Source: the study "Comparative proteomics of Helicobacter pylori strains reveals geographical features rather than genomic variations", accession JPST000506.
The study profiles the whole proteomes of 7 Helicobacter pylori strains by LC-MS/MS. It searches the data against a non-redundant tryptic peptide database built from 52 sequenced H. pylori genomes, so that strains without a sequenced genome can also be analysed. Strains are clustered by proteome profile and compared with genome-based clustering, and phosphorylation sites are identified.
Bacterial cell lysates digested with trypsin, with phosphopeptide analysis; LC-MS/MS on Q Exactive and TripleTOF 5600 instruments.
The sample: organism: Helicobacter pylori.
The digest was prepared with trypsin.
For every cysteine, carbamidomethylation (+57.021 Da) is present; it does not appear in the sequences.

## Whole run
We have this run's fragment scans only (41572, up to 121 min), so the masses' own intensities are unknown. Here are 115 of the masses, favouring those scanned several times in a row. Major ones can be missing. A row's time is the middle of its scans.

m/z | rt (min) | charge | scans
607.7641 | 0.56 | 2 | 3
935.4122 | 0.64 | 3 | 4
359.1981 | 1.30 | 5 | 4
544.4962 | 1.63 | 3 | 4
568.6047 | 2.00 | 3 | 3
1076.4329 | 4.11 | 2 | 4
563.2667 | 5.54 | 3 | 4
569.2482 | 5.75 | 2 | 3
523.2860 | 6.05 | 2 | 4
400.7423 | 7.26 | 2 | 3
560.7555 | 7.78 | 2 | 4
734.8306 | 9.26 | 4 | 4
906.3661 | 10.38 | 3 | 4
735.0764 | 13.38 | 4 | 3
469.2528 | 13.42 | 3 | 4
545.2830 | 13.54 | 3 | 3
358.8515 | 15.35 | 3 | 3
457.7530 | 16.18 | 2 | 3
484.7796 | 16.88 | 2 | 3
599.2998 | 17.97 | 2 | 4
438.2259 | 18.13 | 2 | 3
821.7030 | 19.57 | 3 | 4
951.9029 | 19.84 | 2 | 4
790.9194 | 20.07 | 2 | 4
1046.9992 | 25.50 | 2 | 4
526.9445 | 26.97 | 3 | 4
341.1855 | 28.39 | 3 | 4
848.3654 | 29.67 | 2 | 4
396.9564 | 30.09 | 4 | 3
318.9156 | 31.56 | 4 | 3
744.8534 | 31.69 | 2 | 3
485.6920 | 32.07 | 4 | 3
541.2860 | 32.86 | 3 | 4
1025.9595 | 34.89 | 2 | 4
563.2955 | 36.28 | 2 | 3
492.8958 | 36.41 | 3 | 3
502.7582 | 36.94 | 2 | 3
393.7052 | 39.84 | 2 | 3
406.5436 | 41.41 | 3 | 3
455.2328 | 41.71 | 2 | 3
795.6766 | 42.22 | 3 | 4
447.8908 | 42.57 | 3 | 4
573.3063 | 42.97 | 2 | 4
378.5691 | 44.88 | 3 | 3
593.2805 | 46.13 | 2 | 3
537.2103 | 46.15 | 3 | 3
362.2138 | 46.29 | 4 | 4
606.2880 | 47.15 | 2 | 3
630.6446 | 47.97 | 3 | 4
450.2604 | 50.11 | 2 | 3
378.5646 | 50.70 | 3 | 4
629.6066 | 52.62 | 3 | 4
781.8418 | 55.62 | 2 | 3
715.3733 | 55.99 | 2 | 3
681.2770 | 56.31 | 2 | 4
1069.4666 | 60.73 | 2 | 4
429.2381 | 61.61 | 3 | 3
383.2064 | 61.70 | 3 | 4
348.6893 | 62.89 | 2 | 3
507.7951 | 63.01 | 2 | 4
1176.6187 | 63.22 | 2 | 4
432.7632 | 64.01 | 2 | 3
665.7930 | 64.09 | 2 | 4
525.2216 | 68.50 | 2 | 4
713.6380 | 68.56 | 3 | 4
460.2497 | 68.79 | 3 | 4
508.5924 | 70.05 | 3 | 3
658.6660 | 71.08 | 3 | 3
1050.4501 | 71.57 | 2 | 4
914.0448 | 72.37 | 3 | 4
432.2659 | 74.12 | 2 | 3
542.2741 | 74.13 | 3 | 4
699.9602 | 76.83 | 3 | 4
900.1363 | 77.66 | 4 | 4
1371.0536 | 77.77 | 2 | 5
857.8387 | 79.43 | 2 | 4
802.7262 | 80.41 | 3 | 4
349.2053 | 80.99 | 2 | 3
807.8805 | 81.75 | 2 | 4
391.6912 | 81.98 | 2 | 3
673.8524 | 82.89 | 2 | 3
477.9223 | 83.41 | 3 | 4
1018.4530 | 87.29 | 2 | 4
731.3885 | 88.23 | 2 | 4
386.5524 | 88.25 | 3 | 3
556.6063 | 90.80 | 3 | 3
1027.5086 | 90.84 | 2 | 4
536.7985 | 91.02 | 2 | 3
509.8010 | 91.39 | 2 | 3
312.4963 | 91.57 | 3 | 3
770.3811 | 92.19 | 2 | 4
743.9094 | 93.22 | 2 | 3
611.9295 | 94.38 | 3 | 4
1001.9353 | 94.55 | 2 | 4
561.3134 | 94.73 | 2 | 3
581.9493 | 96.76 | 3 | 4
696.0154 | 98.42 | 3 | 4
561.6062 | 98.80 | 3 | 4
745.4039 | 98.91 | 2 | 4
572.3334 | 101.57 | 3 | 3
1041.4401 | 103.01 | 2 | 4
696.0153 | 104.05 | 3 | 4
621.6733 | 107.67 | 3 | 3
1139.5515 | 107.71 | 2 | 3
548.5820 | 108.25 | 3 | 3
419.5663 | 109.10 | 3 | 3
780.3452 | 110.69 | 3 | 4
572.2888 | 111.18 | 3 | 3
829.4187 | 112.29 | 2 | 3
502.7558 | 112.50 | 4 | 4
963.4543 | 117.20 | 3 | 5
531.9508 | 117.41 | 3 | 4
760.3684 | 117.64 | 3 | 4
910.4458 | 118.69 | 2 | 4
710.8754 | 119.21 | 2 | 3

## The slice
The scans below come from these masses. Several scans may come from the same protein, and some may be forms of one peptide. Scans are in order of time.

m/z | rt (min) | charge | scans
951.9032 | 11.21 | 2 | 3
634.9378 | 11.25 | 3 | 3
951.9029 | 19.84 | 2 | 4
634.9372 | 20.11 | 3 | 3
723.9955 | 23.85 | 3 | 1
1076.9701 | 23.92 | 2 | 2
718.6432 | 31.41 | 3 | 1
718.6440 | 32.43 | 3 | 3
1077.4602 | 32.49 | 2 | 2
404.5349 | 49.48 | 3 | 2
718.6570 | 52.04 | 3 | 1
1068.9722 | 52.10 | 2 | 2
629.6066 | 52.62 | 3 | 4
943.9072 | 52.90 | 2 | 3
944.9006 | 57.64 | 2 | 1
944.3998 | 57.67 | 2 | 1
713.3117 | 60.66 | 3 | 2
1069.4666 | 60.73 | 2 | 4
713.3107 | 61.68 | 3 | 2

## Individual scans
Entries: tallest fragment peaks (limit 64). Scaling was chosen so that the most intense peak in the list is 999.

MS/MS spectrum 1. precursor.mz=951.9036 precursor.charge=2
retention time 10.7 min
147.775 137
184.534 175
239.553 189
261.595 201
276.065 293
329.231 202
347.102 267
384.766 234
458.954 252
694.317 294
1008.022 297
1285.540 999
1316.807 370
First choice: CDASAISSTNMTM[+15.9949]QNQK
Probability: 30%
Next best: CDASAISSTNM[+15.9949]TMQNQK, 30%; other, 40%
The site of the modification is ambiguous.
What each peak is under the best match: {"b2": 276.065, "b3": 347.102, "y11": 1285.540}

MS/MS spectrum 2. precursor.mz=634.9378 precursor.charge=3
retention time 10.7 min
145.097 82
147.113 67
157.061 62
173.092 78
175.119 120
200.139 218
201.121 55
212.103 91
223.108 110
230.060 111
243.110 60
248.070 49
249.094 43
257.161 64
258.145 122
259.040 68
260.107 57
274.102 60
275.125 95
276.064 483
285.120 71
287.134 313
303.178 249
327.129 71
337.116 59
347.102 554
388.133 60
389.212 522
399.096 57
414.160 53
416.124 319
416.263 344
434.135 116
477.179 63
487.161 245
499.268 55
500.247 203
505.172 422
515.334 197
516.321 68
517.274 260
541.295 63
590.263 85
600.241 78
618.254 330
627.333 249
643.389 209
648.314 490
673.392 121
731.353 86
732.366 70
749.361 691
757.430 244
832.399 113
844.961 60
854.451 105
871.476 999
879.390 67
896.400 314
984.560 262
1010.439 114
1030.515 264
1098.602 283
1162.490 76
First choice: CDASAISSTNM[+15.9949]TMQNQK
Probability: 99%
What each peak is: {"y1": 147.113, "int. QN": 243.110, "a2": 248.070, "y2-18": 257.161, "y2-17": 258.145, "int. MQ": 260.107, "int. DAS": 274.102, "b2": 276.064, "b3": 347.102, "y3": 389.212, "b4-18": 416.124, "b4": 434.135, "a5": 477.179, "b5-18": 487.161, "y4-17": 500.247, "b5": 505.172, "y4": 517.274, "a6": 590.263, "b6-18": 600.241, "b6": 618.254, "y5": 648.314, "y6-18": 731.353, "y6": 749.361, "y7-64": 832.399, "y7": 896.400, "y8": 1010.439}
Probably co-isolated: TANINNQVIQR, charge 2, m/z 635.85; its peaks: b2 173.092, y1 175.119, b3 287.134, y2 303.178, y3 416.263, y4 515.334, y5 643.389, y6 757.430, y7 871.476, y8 984.560, y9 1098.602

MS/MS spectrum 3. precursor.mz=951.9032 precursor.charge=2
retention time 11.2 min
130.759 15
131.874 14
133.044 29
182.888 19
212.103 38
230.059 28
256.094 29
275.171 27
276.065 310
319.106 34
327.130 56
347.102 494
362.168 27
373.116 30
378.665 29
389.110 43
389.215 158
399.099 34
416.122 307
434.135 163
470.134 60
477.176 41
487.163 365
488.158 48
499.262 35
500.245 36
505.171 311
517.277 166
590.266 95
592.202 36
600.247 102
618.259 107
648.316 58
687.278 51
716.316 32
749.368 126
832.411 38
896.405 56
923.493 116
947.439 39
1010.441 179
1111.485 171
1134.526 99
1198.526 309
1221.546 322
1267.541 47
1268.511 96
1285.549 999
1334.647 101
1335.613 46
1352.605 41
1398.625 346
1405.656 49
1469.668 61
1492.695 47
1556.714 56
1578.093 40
The same neutral mass as scan 2, at another charge and at about the same time. Shared peaks include that scan's b5, b6, y3, y4, y5, y6, y7 and y8.
First choice: CDASAISSTNM[+15.9949]TMQNQK
Probability: 99%
What each peak is: {"a1": 133.044, "y2": 275.171, "b2": 276.065, "a3": 319.106, "b3": 347.102, "y3": 389.215, "b4-18": 416.122, "b4": 434.135, "a5": 477.176, "b5-18": 487.163, "y4-18": 499.262, "y4-17": 500.245, "b5": 505.171, "y4": 517.277, "b6-18": 600.247, "b6": 618.259, "y5": 648.316, "b7-18": 687.278, "y6": 749.368, "y7": 896.405, "y8": 1010.441, "y9": 1111.485, "y10-64": 1134.526, "y10": 1198.526, "y11-18": 1267.541, "y11-17": 1268.511, "y11": 1285.549, "y12-64": 1334.647, "y12": 1398.625, "y13": 1469.668, "y14": 1556.714}

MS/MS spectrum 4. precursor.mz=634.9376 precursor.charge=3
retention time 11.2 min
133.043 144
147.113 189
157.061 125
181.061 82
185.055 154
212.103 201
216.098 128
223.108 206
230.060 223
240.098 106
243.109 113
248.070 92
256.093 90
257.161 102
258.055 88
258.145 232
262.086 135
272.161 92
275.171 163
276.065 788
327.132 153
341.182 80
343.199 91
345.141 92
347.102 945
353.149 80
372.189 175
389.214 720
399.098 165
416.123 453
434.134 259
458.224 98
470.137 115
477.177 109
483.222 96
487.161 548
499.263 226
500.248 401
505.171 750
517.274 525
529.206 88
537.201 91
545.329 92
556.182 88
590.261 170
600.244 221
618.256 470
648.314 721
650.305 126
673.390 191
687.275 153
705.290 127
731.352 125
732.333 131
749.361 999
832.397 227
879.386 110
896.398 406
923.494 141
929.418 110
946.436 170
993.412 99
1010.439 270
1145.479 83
Same precursor as scan 2. The peaks in common include that scan's b6, y1, y3, y4, y5, y6, y7 and y8.
First choice: CDASAISSTNM[+15.9949]TMQNQK
Probability: 99%
What each peak is: {"a1": 133.043, "y1": 147.113, "int. TN": 216.098, "int. QN": 243.109, "a2": 248.070, "y2-18": 257.161, "b2-18": 258.055, "y2-17": 258.145, "int. NM[+15.9949]": 262.086, "int. SAI": 272.161, "y2": 275.171, "b2": 276.065, "int. ASAI": 343.199, "int. DASA": 345.141, "b3": 347.102, "y3-17": 372.189, "y3": 389.214, "b4-18": 416.123, "b4": 434.134, "a5": 477.177, "b5-18": 487.161, "y4-18": 499.263, "y4-17": 500.248, "b5": 505.171, "y4": 517.274, "a6": 590.261, "b6-18": 600.244, "b6": 618.256, "y5": 648.314, "b7-18": 687.275, "b7": 705.290, "y6-18": 731.352, "y6-17": 732.333, "y6": 749.361, "y7-64": 832.397, "y7": 896.398, "y8-64": 946.436, "y8-17": 993.412, "y8": 1010.439}

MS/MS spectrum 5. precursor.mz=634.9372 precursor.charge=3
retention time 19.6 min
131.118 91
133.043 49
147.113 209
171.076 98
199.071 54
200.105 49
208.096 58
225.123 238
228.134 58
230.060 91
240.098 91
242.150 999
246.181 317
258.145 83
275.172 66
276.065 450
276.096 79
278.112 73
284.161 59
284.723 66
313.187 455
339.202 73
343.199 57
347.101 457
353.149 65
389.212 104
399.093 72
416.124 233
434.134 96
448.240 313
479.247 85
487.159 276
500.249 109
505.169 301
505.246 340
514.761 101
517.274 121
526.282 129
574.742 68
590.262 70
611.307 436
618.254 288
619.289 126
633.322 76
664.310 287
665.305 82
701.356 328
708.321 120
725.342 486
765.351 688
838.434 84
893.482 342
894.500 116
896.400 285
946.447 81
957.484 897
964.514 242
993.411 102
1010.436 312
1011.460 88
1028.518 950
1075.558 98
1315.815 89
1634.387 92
Same precursor as scan 4, but 8 min later. A modification may sit on another residue here, which would move the fragments between the two sites. The peaks in common include that scan's b5, b6, y1, y2, y3, y4, y7 and y8.
First choice: CDASAISSTNMTM[+15.9949]QNQK
Probability: 99%
What each peak is: {"a1": 133.043, "y1": 147.113, "y2-17": 258.145, "y2": 275.172, "b2": 276.065, "int. ASAI": 343.199, "b3": 347.101, "y3": 389.212, "b4-18": 416.124, "b4": 434.134, "b5-18": 487.159, "y4-17": 500.249, "b5": 505.169, "y4": 517.274, "a6": 590.262, "b6": 618.254, "y5": 664.310, "y6-64": 701.356, "y6": 765.351, "y7": 896.400, "y8-64": 946.447, "y8-17": 993.411, "y8": 1010.436}
Probably co-isolated: IQAPLQNPM[+15.9949]NK, charge 2, m/z 635.33; its peaks: b2 242.150, b3 313.187, y4 505.246, y5 619.289, y8 957.484, y9 1028.518

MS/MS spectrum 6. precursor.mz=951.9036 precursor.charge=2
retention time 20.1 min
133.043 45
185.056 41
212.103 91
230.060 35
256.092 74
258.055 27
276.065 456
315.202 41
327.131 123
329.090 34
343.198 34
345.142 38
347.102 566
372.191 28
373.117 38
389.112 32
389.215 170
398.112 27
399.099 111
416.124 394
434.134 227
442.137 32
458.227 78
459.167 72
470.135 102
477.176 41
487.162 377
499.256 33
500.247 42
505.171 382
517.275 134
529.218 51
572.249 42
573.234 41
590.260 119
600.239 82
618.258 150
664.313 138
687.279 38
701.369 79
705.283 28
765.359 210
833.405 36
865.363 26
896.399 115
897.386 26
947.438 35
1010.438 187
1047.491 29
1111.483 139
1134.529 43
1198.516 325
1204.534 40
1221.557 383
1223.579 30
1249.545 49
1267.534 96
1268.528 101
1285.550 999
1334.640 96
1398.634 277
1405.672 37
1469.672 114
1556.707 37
The same precursor as scan 3, but 9 min later. A modification may sit on another residue here, which would move the fragments between the two sites. The peaks in common include scan 3's y7, y8, y9, y10, y11, y12, y13 and y14.
First choice: CDASAISSTNMTM[+15.9949]QNQK
Probability: 98%
What each peak is: {"a1": 133.043, "b2-18": 258.055, "b2": 276.065, "b3-18": 329.090, "int. ASAI": 343.198, "int. DASA": 345.142, "b3": 347.102, "y3-17": 372.191, "y3": 389.215, "b4-18": 416.124, "b4": 434.134, "a5": 477.176, "b5-18": 487.162, "y4-17": 500.247, "b5": 505.171, "y4": 517.275, "a6": 590.260, "b6-18": 600.239, "b6": 618.258, "y5": 664.313, "b7-18": 687.279, "b7": 705.283, "y6": 765.359, "y7": 896.399, "y8": 1010.438, "y9-64": 1047.491, "y9": 1111.483, "y10": 1198.516, "y11-64": 1221.557, "y11-18": 1267.534, "y11-17": 1268.528, "y11": 1285.550, "y12-64": 1334.640, "y12": 1398.634, "y13-64": 1405.672, "y13": 1469.672, "y14": 1556.707}

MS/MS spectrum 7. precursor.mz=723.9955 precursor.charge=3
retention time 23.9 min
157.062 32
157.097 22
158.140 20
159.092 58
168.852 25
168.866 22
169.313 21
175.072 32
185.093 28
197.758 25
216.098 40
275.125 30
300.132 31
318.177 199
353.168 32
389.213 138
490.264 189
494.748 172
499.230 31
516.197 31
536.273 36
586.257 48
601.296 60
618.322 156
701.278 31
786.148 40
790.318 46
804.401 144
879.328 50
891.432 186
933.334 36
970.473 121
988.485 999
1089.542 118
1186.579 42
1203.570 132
First choice: AKSSNGM[+15.9949]GSSTSAPSWQTAGGGK
Probability: 90%
What each peak is: {"int. SS-18": 157.062, "int. PS-28": 157.097, "immonium W": 159.092, "int. SS": 175.072, "int. PS": 185.093, "y4": 318.177, "y5": 389.213, "y6": 490.264, "y10^2": 494.748, "int. PSWQ": 499.230, "y7-17": 601.296, "y7": 618.322, "y8": 804.401, "y9": 891.432, "y10-18": 970.473, "y10": 988.485}

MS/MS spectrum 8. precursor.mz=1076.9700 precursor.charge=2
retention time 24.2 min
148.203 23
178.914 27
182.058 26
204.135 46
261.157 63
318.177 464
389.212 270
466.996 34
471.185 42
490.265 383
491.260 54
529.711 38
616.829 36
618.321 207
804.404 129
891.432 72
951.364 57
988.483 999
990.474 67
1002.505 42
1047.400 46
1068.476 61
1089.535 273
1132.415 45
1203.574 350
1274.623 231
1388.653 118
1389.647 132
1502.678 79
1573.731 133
First choice: SSSNGM[+15.9949]ANNANTPSWQTAGGGK
Probability: 99%
What each peak is: {"y2": 204.135, "y3": 261.157, "y4": 318.177, "y5": 389.212, "y6": 490.265, "y7": 618.321, "y8": 804.404, "y9": 891.432, "y10": 988.483, "b11-17": 1047.400, "parent-17^2": 1068.476, "y11": 1089.535, "y12": 1203.574, "y13": 1274.623, "y14": 1388.653, "y14 iso1": 1389.647, "y15": 1502.678, "y16": 1573.731}

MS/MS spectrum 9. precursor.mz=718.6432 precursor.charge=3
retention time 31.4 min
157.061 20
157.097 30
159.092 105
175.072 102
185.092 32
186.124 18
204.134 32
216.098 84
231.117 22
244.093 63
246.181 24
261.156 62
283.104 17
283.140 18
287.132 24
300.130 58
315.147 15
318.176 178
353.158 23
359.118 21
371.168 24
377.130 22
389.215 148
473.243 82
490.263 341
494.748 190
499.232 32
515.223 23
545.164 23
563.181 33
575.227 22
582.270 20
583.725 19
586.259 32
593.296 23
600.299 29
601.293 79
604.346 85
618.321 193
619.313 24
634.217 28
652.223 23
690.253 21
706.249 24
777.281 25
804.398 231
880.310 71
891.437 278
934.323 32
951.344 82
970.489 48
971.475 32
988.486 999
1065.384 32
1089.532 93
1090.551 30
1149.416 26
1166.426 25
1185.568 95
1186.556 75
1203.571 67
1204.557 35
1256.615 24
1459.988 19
Against scan 8, the neutral mass is about 0.98 Da heavier. The peaks in common include scan 8's y5, y6, y7, y8, y9, y10, y11 and y12.
First choice: SSSN[+0.9840]GM[+15.9949]ANNANTPSWQTAGGGK
Probability: 99%
What each peak is: {"b2-18": 157.061, "int. PS-28": 157.097, "immonium W": 159.092, "b2": 175.072, "int. PS": 185.092, "y2-18": 186.124, "y2": 204.134, "int. NT": 216.098, "b3-18": 244.093, "y3": 261.156, "int. ANN": 300.130, "int. WQ": 315.147, "y4": 318.176, "int. PSW-18": 353.158, "b4-18": 359.118, "int. PSW": 371.168, "b4": 377.130, "y5": 389.215, "y6": 490.263, "y10^2": 494.748, "int. PSWQ": 499.232, "b6-18": 563.181, "y7-17": 601.293, "y7": 618.321, "b7-18": 634.217, "b7": 652.223, "y8": 804.398, "b9": 880.310, "y9": 891.437, "b10-17": 934.323, "b10": 951.344, "y10": 988.486, "b11": 1065.384, "y11": 1089.532, "b12-17": 1149.416, "b12": 1166.426, "y12-18": 1185.568, "y12-17": 1186.556, "y12": 1203.571}

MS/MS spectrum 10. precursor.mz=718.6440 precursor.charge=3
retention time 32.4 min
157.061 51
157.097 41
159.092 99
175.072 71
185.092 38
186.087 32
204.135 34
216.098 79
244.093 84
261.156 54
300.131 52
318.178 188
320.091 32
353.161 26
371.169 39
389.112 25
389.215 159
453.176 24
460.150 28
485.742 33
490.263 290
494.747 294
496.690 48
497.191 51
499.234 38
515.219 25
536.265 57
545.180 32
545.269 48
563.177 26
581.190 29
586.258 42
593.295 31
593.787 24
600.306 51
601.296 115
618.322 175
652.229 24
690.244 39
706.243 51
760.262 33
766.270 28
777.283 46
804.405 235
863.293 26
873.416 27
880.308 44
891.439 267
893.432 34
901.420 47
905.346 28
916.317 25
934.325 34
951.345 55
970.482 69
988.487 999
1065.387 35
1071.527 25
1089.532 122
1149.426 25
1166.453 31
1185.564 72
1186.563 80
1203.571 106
Same precursor as scan 9. Shared peaks include that scan's y6, y7, y8, y9, y10, y10^2, y11 and y12.
First choice: SSSN[+0.9840]GM[+15.9949]ANNANTPSWQTAGGGK
Probability: 95%
What each peak is: {"b2-18": 157.061, "int. PS-28": 157.097, "immonium W": 159.092, "b2": 175.072, "int. PS": 185.092, "int. AN": 186.087, "y2": 204.135, "int. NT": 216.098, "b3-18": 244.093, "y3": 261.156, "int. ANN": 300.131, "y4": 318.178, "int. N[+0.9840]GM[+15.9949]": 320.091, "int. PSW-18": 353.161, "int. PSW": 371.169, "y5": 389.215, "y10-18^2": 485.742, "y6": 490.263, "y10^2": 494.747, "int. PSWQ": 499.234, "y11-18^2": 536.265, "y11^2": 545.269, "b6-18": 563.177, "b6": 581.190, "y12-18^2": 593.295, "y12-17^2": 593.787, "y7-18": 600.306, "y7-17": 601.296, "y7": 618.322, "b7": 652.229, "b8": 766.270, "y8": 804.405, "b9-17": 863.293, "y9-18": 873.416, "b9": 880.308, "y9": 891.439, "b10-17": 934.325, "b10": 951.345, "y10-18": 970.482, "y10": 988.487, "b11": 1065.387, "y11-18": 1071.527, "y11": 1089.532, "b12-17": 1149.426, "b12": 1166.453, "y12-18": 1185.564, "y12-17": 1186.563, "y12": 1203.571}

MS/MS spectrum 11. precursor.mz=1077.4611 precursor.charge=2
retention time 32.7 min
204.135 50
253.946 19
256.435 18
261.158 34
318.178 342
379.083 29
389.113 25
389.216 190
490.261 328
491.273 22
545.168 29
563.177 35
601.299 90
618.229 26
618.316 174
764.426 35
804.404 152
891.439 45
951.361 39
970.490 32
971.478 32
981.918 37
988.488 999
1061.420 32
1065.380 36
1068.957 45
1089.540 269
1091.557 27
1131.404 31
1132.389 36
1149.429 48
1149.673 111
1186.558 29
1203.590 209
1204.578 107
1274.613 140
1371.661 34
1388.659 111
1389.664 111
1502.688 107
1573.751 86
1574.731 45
Same neutral mass as scan 9, at another charge. The peaks in common include that scan's y5, y6, y7, y8, y9, y10, y11 and y12.
First choice: SSSN[+0.9840]GM[+15.9949]ANNANTPSWQTAGGGK
Probability: 85%
Next best: other, 15%
What each peak is: {"y2": 204.135, "y3": 261.158, "y4": 318.178, "y5": 389.216, "y6": 490.261, "b6-18": 563.177, "y7-17": 601.299, "y7": 618.316, "y8": 804.404, "y9": 891.439, "b10": 951.361, "y10-18": 970.490, "y10-17": 971.478, "y20-17^2": 981.918, "y10": 988.488, "b11": 1065.380, "parent-17^2": 1068.957, "y11": 1089.540, "b12-17": 1149.429, "y12-17": 1186.558, "y12": 1203.590, "y13": 1274.613, "y14-17": 1371.661, "y14": 1388.659, "y14 iso1": 1389.664, "y15": 1502.688, "y16": 1573.751}

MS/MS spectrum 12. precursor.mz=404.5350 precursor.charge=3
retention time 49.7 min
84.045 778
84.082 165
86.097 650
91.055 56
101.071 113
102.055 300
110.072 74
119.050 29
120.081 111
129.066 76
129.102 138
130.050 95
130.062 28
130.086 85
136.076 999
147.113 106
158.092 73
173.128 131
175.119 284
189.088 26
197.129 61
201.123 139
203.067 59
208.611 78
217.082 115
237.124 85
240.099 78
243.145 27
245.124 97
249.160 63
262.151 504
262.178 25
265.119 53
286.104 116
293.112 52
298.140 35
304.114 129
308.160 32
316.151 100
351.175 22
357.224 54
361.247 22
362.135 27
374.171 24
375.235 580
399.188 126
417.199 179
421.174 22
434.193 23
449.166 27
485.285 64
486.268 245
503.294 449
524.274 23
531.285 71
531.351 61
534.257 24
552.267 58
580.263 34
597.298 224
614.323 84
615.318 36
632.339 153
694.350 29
First choice: LSDTYEQLSR
Probability: 99%
What each peak is: {"immonium E-18": 84.045, "immonium L/I": 86.097, "immonium Q": 101.071, "immonium E": 102.055, "immonium Y": 136.076, "y1-17": 158.092, "a2": 173.128, "y1": 175.119, "int. DT-28": 189.088, "b2": 201.123, "int. SD": 203.067, "int. DT": 217.082, "int. TY-28": 237.124, "y4-18^2": 243.145, "y2-17": 245.124, "y2": 262.151, "int. TY": 265.119, "int. SDT-18": 286.104, "int. YE": 293.112, "b3-18": 298.140, "int. SDT": 304.114, "y5-17^2": 308.160, "b3": 316.151, "y3-18": 357.224, "y3": 375.235, "b4-18": 399.188, "b4": 417.199, "int. YEQ": 421.174, "y4-18": 485.285, "y4-17": 486.268, "y4": 503.294, "int. YEQL": 534.257, "a5": 552.267, "b5": 580.263, "y5-18": 614.323, "y5": 632.339}

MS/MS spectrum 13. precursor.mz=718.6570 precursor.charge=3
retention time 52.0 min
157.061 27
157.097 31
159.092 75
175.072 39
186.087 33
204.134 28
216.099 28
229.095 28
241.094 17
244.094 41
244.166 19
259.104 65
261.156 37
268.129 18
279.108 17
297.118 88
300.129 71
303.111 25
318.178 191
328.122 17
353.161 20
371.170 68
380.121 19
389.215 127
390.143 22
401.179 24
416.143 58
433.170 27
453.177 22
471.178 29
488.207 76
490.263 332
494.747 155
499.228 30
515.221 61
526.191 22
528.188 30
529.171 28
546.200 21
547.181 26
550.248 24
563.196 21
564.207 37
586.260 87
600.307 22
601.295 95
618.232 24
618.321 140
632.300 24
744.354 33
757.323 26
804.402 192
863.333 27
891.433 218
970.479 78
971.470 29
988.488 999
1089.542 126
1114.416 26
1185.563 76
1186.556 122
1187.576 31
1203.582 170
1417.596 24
First choice: SSSGNSGTATTNTPSWQTAGGGK
Probability: 90%
What each peak is: {"b2-18": 157.061, "immonium W": 159.092, "b2": 175.072, "int. AGG": 186.087, "y2": 204.134, "int. TN": 216.099, "int. SGN-18": 241.094, "b3-18": 244.094, "int. SGN": 259.104, "y3": 261.156, "y4": 318.178, "int. PSW-18": 353.161, "int. PSW": 371.170, "y5": 389.215, "b5-17": 416.143, "b5": 433.170, "y6": 490.263, "y10^2": 494.747, "int. PSWQ": 499.228, "y7-18": 600.307, "y7-17": 601.295, "y7": 618.321, "y8": 804.402, "y9": 891.433, "y10-18": 970.479, "y10": 988.488, "y11": 1089.542, "y12-18": 1185.563, "y12-17": 1186.556, "y12": 1203.582}

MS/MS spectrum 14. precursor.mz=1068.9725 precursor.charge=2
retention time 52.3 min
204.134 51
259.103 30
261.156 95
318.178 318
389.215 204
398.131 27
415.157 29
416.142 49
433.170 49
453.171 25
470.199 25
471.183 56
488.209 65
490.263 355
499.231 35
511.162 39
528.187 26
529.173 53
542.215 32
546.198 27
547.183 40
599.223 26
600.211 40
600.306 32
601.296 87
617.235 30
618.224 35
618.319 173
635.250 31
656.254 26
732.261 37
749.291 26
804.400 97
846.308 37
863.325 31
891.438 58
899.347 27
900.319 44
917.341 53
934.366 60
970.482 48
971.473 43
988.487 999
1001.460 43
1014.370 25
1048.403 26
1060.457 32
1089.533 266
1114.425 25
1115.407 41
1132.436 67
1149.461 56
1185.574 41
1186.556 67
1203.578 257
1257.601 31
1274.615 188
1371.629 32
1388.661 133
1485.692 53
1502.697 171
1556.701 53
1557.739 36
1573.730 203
Compared with scan 8, this peptide measures about 15.99 Da lighter. Recurring here: scan 8's y9, y10, y11, y12, y13, y14, y15 and y16.
First choice: SSSNGMANNANTPSWQTAGGGK
Probability: 99%
What each peak is: {"y2": 204.134, "int. SNG": 259.103, "y3": 261.156, "y4": 318.178, "y5": 389.215, "b5-18": 415.157, "b5-17": 416.142, "b5": 433.170, "y6": 490.263, "int. PSWQ": 499.231, "b6-18": 546.198, "b6-17": 547.183, "y7-18": 600.306, "y7-17": 601.296, "b7-18": 617.235, "b7-17": 618.224, "y7": 618.319, "b7": 635.250, "b8-17": 732.261, "b8": 749.291, "y8": 804.400, "b9-17": 846.308, "b9": 863.325, "y9": 891.438, "b10-17": 917.341, "b10": 934.366, "y10-18": 970.482, "y10": 988.487, "b11": 1048.403, "parent-17^2": 1060.457, "y11": 1089.533, "b12-17": 1132.436, "b12": 1149.461, "y12-18": 1185.574, "y12-17": 1186.556, "y12": 1203.578, "y13-17": 1257.601, "y13": 1274.615, "y14-17": 1371.629, "y14": 1388.661, "y15": 1502.697, "y16-17": 1556.701, "y16": 1573.730}

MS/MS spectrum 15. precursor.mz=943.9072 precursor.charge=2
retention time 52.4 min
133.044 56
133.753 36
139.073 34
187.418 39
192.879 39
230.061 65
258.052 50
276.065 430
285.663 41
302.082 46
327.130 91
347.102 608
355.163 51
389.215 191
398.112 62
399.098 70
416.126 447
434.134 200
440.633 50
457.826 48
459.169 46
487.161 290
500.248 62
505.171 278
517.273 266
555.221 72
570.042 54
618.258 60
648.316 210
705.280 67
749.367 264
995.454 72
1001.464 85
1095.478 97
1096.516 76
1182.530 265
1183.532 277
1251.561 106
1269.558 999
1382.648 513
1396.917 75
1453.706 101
Against scan 5, this peptide measures about 15.99 Da lighter. The peaks in common include scan 5's b2, b3, b4, b5, b6, y3 and y4. Shifted by that mass: scan 5's y5 to 648.316, y6 to 749.367.
First choice: CDASAISSTNMTMQNQK
Probability: 99%
What each peak is: {"a1": 133.044, "b2-18": 258.052, "b2": 276.065, "b3": 347.102, "y3": 389.215, "b4-18": 416.126, "b4": 434.134, "b5-18": 487.161, "y4-17": 500.248, "b5": 505.171, "y4": 517.273, "b6": 618.258, "y5": 648.316, "b7": 705.280, "y6": 749.367, "y9": 1095.478, "y10": 1182.530, "y10 iso1": 1183.532, "y11-18": 1251.561, "y11": 1269.558, "y12": 1382.648}

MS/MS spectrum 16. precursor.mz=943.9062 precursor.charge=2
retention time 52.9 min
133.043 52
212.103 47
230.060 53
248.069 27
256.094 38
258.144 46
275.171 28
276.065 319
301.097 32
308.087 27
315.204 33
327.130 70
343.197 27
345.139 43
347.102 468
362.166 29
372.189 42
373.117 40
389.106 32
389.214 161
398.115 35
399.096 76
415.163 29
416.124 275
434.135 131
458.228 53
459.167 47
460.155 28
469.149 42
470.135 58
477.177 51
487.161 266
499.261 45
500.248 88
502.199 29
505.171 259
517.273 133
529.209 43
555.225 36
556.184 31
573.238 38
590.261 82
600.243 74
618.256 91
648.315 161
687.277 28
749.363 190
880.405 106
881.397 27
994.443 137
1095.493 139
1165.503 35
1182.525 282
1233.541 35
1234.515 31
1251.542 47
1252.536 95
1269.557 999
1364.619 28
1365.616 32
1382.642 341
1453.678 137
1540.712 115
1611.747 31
The same precursor as scan 15. Shared peaks include scan 15's y3, y4, y5, y6, y9, y10, y11 and y12.
First choice: CDASAISSTNMTMQNQK
Probability: 99%
What each peak is: {"a1": 133.043, "a2": 248.069, "y2-17": 258.144, "y2": 275.171, "b2": 276.065, "int. ASAI": 343.197, "int. DASA": 345.139, "b3": 347.102, "y3-17": 372.189, "y3": 389.214, "b4-18": 416.124, "b4": 434.135, "a5": 477.177, "b5-18": 487.161, "y4-18": 499.261, "y4-17": 500.248, "b5": 505.171, "y4": 517.273, "a6": 590.261, "b6-18": 600.243, "b6": 618.256, "y5": 648.315, "b7-18": 687.277, "y6": 749.363, "y7": 880.405, "y8": 994.443, "y9": 1095.493, "y10-17": 1165.503, "y10": 1182.525, "y11-18": 1251.542, "y11-17": 1252.536, "y11": 1269.557, "y12-18": 1364.619, "y12-17": 1365.616, "y12": 1382.642, "y13": 1453.678, "y14": 1540.712, "y15": 1611.747}

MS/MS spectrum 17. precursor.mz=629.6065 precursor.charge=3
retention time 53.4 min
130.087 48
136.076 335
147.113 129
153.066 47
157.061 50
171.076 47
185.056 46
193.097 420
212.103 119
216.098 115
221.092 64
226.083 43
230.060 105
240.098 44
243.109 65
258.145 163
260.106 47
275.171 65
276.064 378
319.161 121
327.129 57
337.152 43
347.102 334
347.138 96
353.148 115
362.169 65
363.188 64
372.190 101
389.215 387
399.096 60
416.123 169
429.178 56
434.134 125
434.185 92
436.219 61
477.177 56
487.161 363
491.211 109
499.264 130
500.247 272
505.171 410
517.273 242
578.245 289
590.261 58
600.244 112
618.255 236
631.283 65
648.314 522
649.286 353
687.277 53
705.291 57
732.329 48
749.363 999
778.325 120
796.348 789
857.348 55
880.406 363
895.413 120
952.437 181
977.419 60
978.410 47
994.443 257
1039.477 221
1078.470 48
Same neutral mass as scan 16, at another charge and at about the same time. Shared peaks include that scan's b6, y2, y3, y4, y5, y6, y7 and y8.
First choice: CDASAISSTNMTMQNQK
Probability: 99%
What each peak is: {"y1-17": 130.087, "y1": 147.113, "int. TN": 216.098, "int. QN": 243.109, "y2-17": 258.145, "int. MQ": 260.106, "y2": 275.171, "b2": 276.064, "b3": 347.102, "int. TNM": 347.138, "y3-17": 372.190, "y3": 389.215, "b4-18": 416.123, "b4": 434.134, "a5": 477.177, "b5-18": 487.161, "y4-18": 499.264, "y4-17": 500.247, "b5": 505.171, "y4": 517.273, "a6": 590.261, "b6-18": 600.244, "b6": 618.255, "y5-17": 631.283, "y5": 648.314, "b7-18": 687.277, "b7": 705.291, "y6-17": 732.329, "y6": 749.363, "y7": 880.406, "y8-17": 977.419, "y8": 994.443, "y9-17": 1078.470}
Probably co-isolated: GYSGVFASGDGDK, charge 2, m/z 630.28; its peaks: b2 221.092, y3 319.161, y4 434.185, y5 491.211, y6 578.245, y8 796.348, y9 895.413, y10 952.437

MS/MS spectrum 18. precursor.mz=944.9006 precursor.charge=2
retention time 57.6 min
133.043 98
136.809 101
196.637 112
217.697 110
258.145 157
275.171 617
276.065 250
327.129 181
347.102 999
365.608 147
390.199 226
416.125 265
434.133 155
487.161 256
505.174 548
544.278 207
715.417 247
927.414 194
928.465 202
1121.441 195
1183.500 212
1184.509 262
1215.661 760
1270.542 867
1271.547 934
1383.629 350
First choice: CDASAISSANM[+15.9949]TM[+15.9949]QNQK
Probability: 90%
What each peak is: {"a1": 133.043, "y2-17": 258.145, "y2": 275.171, "b2": 276.065, "b3": 347.102, "b4-18": 416.125, "b4": 434.133, "b5-18": 487.161, "b5": 505.174, "y10": 1184.509, "y11": 1271.547}

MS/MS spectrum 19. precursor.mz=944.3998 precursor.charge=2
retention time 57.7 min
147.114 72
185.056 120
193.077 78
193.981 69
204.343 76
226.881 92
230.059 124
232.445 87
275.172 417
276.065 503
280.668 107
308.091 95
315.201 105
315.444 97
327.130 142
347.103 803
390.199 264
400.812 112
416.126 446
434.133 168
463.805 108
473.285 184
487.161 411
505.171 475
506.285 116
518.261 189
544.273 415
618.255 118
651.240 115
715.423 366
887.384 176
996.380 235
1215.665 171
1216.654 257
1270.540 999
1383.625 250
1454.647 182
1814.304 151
Against scan 15, the neutral mass is about 0.99 Da heavier. Recurring here: scan 15's b2, b3, b4, b5 and b6. Shifted by that mass: scan 15's y3 to 390.199, y4 to 518.261, y11 to 1270.540, y12 to 1383.625.
First choice: CDASAISSTNMTMQN[+0.9840]QK
Probability: 95%
What each peak is: {"y1": 147.114, "y2": 275.172, "b2": 276.065, "b3": 347.103, "y3": 390.199, "b4-18": 416.126, "b4": 434.133, "b5-18": 487.161, "b5": 505.171, "y4": 518.261, "b6": 618.255, "y11": 1270.540, "y12": 1383.625, "y13": 1454.647}

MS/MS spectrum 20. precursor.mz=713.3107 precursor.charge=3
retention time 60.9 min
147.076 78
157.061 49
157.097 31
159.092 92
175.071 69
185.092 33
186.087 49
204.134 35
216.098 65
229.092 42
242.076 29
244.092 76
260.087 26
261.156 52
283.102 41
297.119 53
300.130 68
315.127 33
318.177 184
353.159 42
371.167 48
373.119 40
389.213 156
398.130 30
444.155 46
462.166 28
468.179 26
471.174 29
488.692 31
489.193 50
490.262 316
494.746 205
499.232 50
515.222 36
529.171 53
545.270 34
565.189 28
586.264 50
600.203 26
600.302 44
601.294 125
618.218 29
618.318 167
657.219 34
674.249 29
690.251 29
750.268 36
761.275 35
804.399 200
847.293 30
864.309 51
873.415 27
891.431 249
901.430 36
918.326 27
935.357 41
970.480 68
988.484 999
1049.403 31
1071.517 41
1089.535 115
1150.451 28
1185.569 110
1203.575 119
Compared with scan 14, the neutral mass is about 0.98 Da heavier. Recurring here: that scan's y5, y6, y7, y8, y9, y10, y11 and y12. Shifted by that mass: that scan's b8 to 750.268, b9 to 864.309, b10 to 935.357, b11 to 1049.403, b12 to 1150.451.
First choice: SSSN[+0.9840]GMANNANTPSWQTAGGGK
Probability: 95%
What each peak is: {"a2": 147.076, "b2-18": 157.061, "int. PS-28": 157.097, "immonium W": 159.092, "b2": 175.071, "int. PS": 185.092, "int. AN": 186.087, "y2": 204.134, "int. NT": 216.098, "int. NN": 229.092, "int. SN[+0.9840]G-18": 242.076, "b3-18": 244.092, "int. SN[+0.9840]G": 260.087, "y3": 261.156, "int. ANN": 300.130, "y4": 318.177, "int. ANNA": 371.167, "y5": 389.213, "y6": 490.262, "y10^2": 494.746, "int. PSWQ": 499.232, "y11^2": 545.270, "b6": 565.189, "y7-17": 601.294, "b7-18": 618.218, "y7": 618.318, "b8": 750.268, "y8": 804.399, "b9-17": 847.293, "b9": 864.309, "y9-18": 873.415, "y9": 891.431, "b10-17": 918.326, "b10": 935.357, "y10-18": 970.480, "y10": 988.484, "b11": 1049.403, "y11-18": 1071.517, "y11": 1089.535, "b12": 1150.451, "y12-18": 1185.569, "y12": 1203.575}

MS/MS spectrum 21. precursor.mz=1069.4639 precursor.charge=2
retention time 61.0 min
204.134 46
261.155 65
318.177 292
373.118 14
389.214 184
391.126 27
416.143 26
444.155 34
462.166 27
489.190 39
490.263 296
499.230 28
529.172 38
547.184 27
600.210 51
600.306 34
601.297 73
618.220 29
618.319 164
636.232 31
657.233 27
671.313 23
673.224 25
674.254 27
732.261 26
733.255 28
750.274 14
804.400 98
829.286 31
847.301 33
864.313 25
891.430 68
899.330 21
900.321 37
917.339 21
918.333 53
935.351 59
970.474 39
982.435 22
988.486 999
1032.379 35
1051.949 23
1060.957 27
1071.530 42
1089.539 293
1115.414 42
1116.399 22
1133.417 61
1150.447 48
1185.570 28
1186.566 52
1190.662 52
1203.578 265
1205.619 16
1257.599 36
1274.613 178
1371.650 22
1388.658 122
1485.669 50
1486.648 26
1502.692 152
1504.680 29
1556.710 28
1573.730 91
Same neutral mass as scan 20, in a different charge state and at about the same time. Shared peaks include that scan's y5, y6, y7, y8, y9, y10, y11 and y12.
First choice: SSSN[+0.9840]GMANNANTPSWQTAGGGK
Probability: 95%
What each peak is: {"y2": 204.134, "y3": 261.155, "y4": 318.177, "y5": 389.214, "int. SN[+0.9840]GM": 391.126, "b5-18": 416.143, "y6": 490.263, "int. PSWQ": 499.230, "b6-18": 547.184, "y7-18": 600.306, "y7-17": 601.297, "b7-18": 618.220, "y7": 618.319, "b7": 636.232, "int. PSWQTA": 671.313, "b8-18": 732.261, "b8-17": 733.255, "b8": 750.274, "y8": 804.400, "b9-17": 847.301, "b9": 864.313, "y9": 891.430, "b10-18": 917.339, "b10-17": 918.333, "b10": 935.351, "y10-18": 970.474, "y20^2": 982.435, "y10": 988.486, "b11-17": 1032.379, "parent-17^2": 1060.957, "y11-18": 1071.530, "y11": 1089.539, "b12-17": 1133.417, "b12": 1150.447, "y12-18": 1185.570, "y12": 1203.578, "y13-17": 1257.599, "y13": 1274.613, "y14": 1388.658, "y15-17": 1485.669, "y15": 1502.692, "y16-17": 1556.710, "y16": 1573.730}

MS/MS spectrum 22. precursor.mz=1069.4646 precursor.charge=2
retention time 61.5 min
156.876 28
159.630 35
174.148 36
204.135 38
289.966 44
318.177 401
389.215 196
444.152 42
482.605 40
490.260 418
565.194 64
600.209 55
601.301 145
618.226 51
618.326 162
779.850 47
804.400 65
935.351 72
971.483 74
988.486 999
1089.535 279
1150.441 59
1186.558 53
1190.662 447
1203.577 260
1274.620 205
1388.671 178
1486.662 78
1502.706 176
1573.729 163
Same precursor as scan 21. Recurring here: that scan's y8, y10, y11, y12, y13, y14, y15 and y16.
First choice: SSSN[+0.9840]GMANNANTPSWQTAGGGK
Probability: 90%
What each peak is: {"y2": 204.135, "y4": 318.177, "y5": 389.215, "y6": 490.260, "b6": 565.194, "y7-17": 601.301, "b7-18": 618.226, "y7": 618.326, "y8": 804.400, "b10": 935.351, "y10": 988.486, "y11": 1089.535, "b12": 1150.441, "y12-17": 1186.558, "y12": 1203.577, "y13": 1274.620, "y14": 1388.671, "y15": 1502.706, "y16": 1573.729}

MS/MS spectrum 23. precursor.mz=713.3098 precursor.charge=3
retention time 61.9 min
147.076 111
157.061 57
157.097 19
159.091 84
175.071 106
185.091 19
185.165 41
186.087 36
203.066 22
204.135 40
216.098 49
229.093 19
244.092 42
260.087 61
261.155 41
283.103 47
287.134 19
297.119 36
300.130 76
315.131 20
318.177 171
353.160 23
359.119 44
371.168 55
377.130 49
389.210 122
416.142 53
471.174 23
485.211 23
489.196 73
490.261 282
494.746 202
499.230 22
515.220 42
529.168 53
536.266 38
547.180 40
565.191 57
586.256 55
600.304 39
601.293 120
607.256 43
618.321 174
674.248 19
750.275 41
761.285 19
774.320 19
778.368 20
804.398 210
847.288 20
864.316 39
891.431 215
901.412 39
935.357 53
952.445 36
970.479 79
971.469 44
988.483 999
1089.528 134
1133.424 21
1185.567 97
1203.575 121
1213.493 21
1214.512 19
The same precursor as scan 20. Recurring here: that scan's y6, y7, y8, y9, y10, y10^2, y11 and y12.
First choice: SSSN[+0.9840]GMANNANTPSWQTAGGGK
Probability: 99%
What each peak is: {"a2": 147.076, "b2-18": 157.061, "int. PS-28": 157.097, "immonium W": 159.091, "b2": 175.071, "int. PS": 185.091, "int. AN": 186.087, "int. SN[+0.9840]": 203.066, "y2": 204.135, "int. NT": 216.098, "int. NN": 229.093, "b3-18": 244.092, "int. SN[+0.9840]G": 260.087, "y3": 261.155, "int. ANT": 287.134, "int. ANN": 300.130, "y4": 318.177, "int. PSW-18": 353.160, "b4-18": 359.119, "int. PSW": 371.168, "b4": 377.130, "y5": 389.210, "b5-18": 416.142, "y6": 490.261, "y10^2": 494.746, "int. PSWQ": 499.230, "y11-18^2": 536.266, "b6-18": 547.180, "b6": 565.191, "y7-18": 600.304, "y7-17": 601.293, "y7": 618.321, "b8": 750.275, "y16-18^2": 778.368, "y8": 804.398, "b9-17": 847.288, "b9": 864.316, "y9": 891.431, "b10": 935.357, "y10-18": 970.479, "y10": 988.483, "y11": 1089.528, "b12-17": 1133.424, "y12-18": 1185.567, "y12": 1203.575}

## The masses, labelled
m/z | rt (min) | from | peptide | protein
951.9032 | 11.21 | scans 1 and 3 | CDASAISSTNM[+15.9949]TMQNQK | a variant or close relative of hopQ
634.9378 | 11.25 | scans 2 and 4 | CDASAISSTNM[+15.9949]TMQNQK | a variant or close relative of hopQ
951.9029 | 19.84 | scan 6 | CDASAISSTNMTM[+15.9949]QNQK | a variant or close relative of hopQ
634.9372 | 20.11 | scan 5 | CDASAISSTNMTM[+15.9949]QNQK | a variant or close relative of hopQ
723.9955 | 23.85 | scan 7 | AKSSNGM[+15.9949]GSSTSAPSWQTAGGGK | a variant or close relative of hopQ
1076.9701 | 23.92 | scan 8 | SSSNGM[+15.9949]ANNANTPSWQTAGGGK | a variant or close relative of hopQ
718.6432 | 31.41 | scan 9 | SSSN[+0.9840]GM[+15.9949]ANNANTPSWQTAGGGK | a variant or close relative of hopQ
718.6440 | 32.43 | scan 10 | SSSN[+0.9840]GM[+15.9949]ANNANTPSWQTAGGGK | a variant or close relative of hopQ
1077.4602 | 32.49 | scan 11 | SSSN[+0.9840]GM[+15.9949]ANNANTPSWQTAGGGK | a variant or close relative of hopQ
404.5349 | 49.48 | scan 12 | LSDTYEQLSR | hopQ
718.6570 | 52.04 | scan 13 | SSSGNSGTATTNTPSWQTAGGGK | a variant or close relative of hopQ
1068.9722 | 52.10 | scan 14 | SSSNGMANNANTPSWQTAGGGK | a variant or close relative of hopQ
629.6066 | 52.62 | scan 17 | CDASAISSTNMTMQNQK | a variant or close relative of hopQ
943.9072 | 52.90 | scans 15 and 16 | CDASAISSTNMTMQNQK | a variant or close relative of hopQ
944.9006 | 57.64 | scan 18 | CDASAISSANM[+15.9949]TM[+15.9949]QNQK | a variant or close relative of hopQ
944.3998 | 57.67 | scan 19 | CDASAISSTNMTMQN[+0.9840]QK | a variant or close relative of hopQ
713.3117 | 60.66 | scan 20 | SSSN[+0.9840]GMANNANTPSWQTAGGGK | a variant or close relative of hopQ
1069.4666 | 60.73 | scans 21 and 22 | SSSN[+0.9840]GMANNANTPSWQTAGGGK | a variant or close relative of hopQ
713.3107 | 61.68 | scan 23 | SSSN[+0.9840]GMANNANTPSWQTAGGGK | a variant or close relative of hopQ

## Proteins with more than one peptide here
- Scans 2, 3, 4, 5, 6, 7, 8, 9, 10, 11, 12, 13, 14, 15, 16, 17, 18, 19, 20, 21, 22 and 23: 6 peptides of HopQ (hopQ, Q3KRW5) or of its close relatives. Scan 1 may belong here too.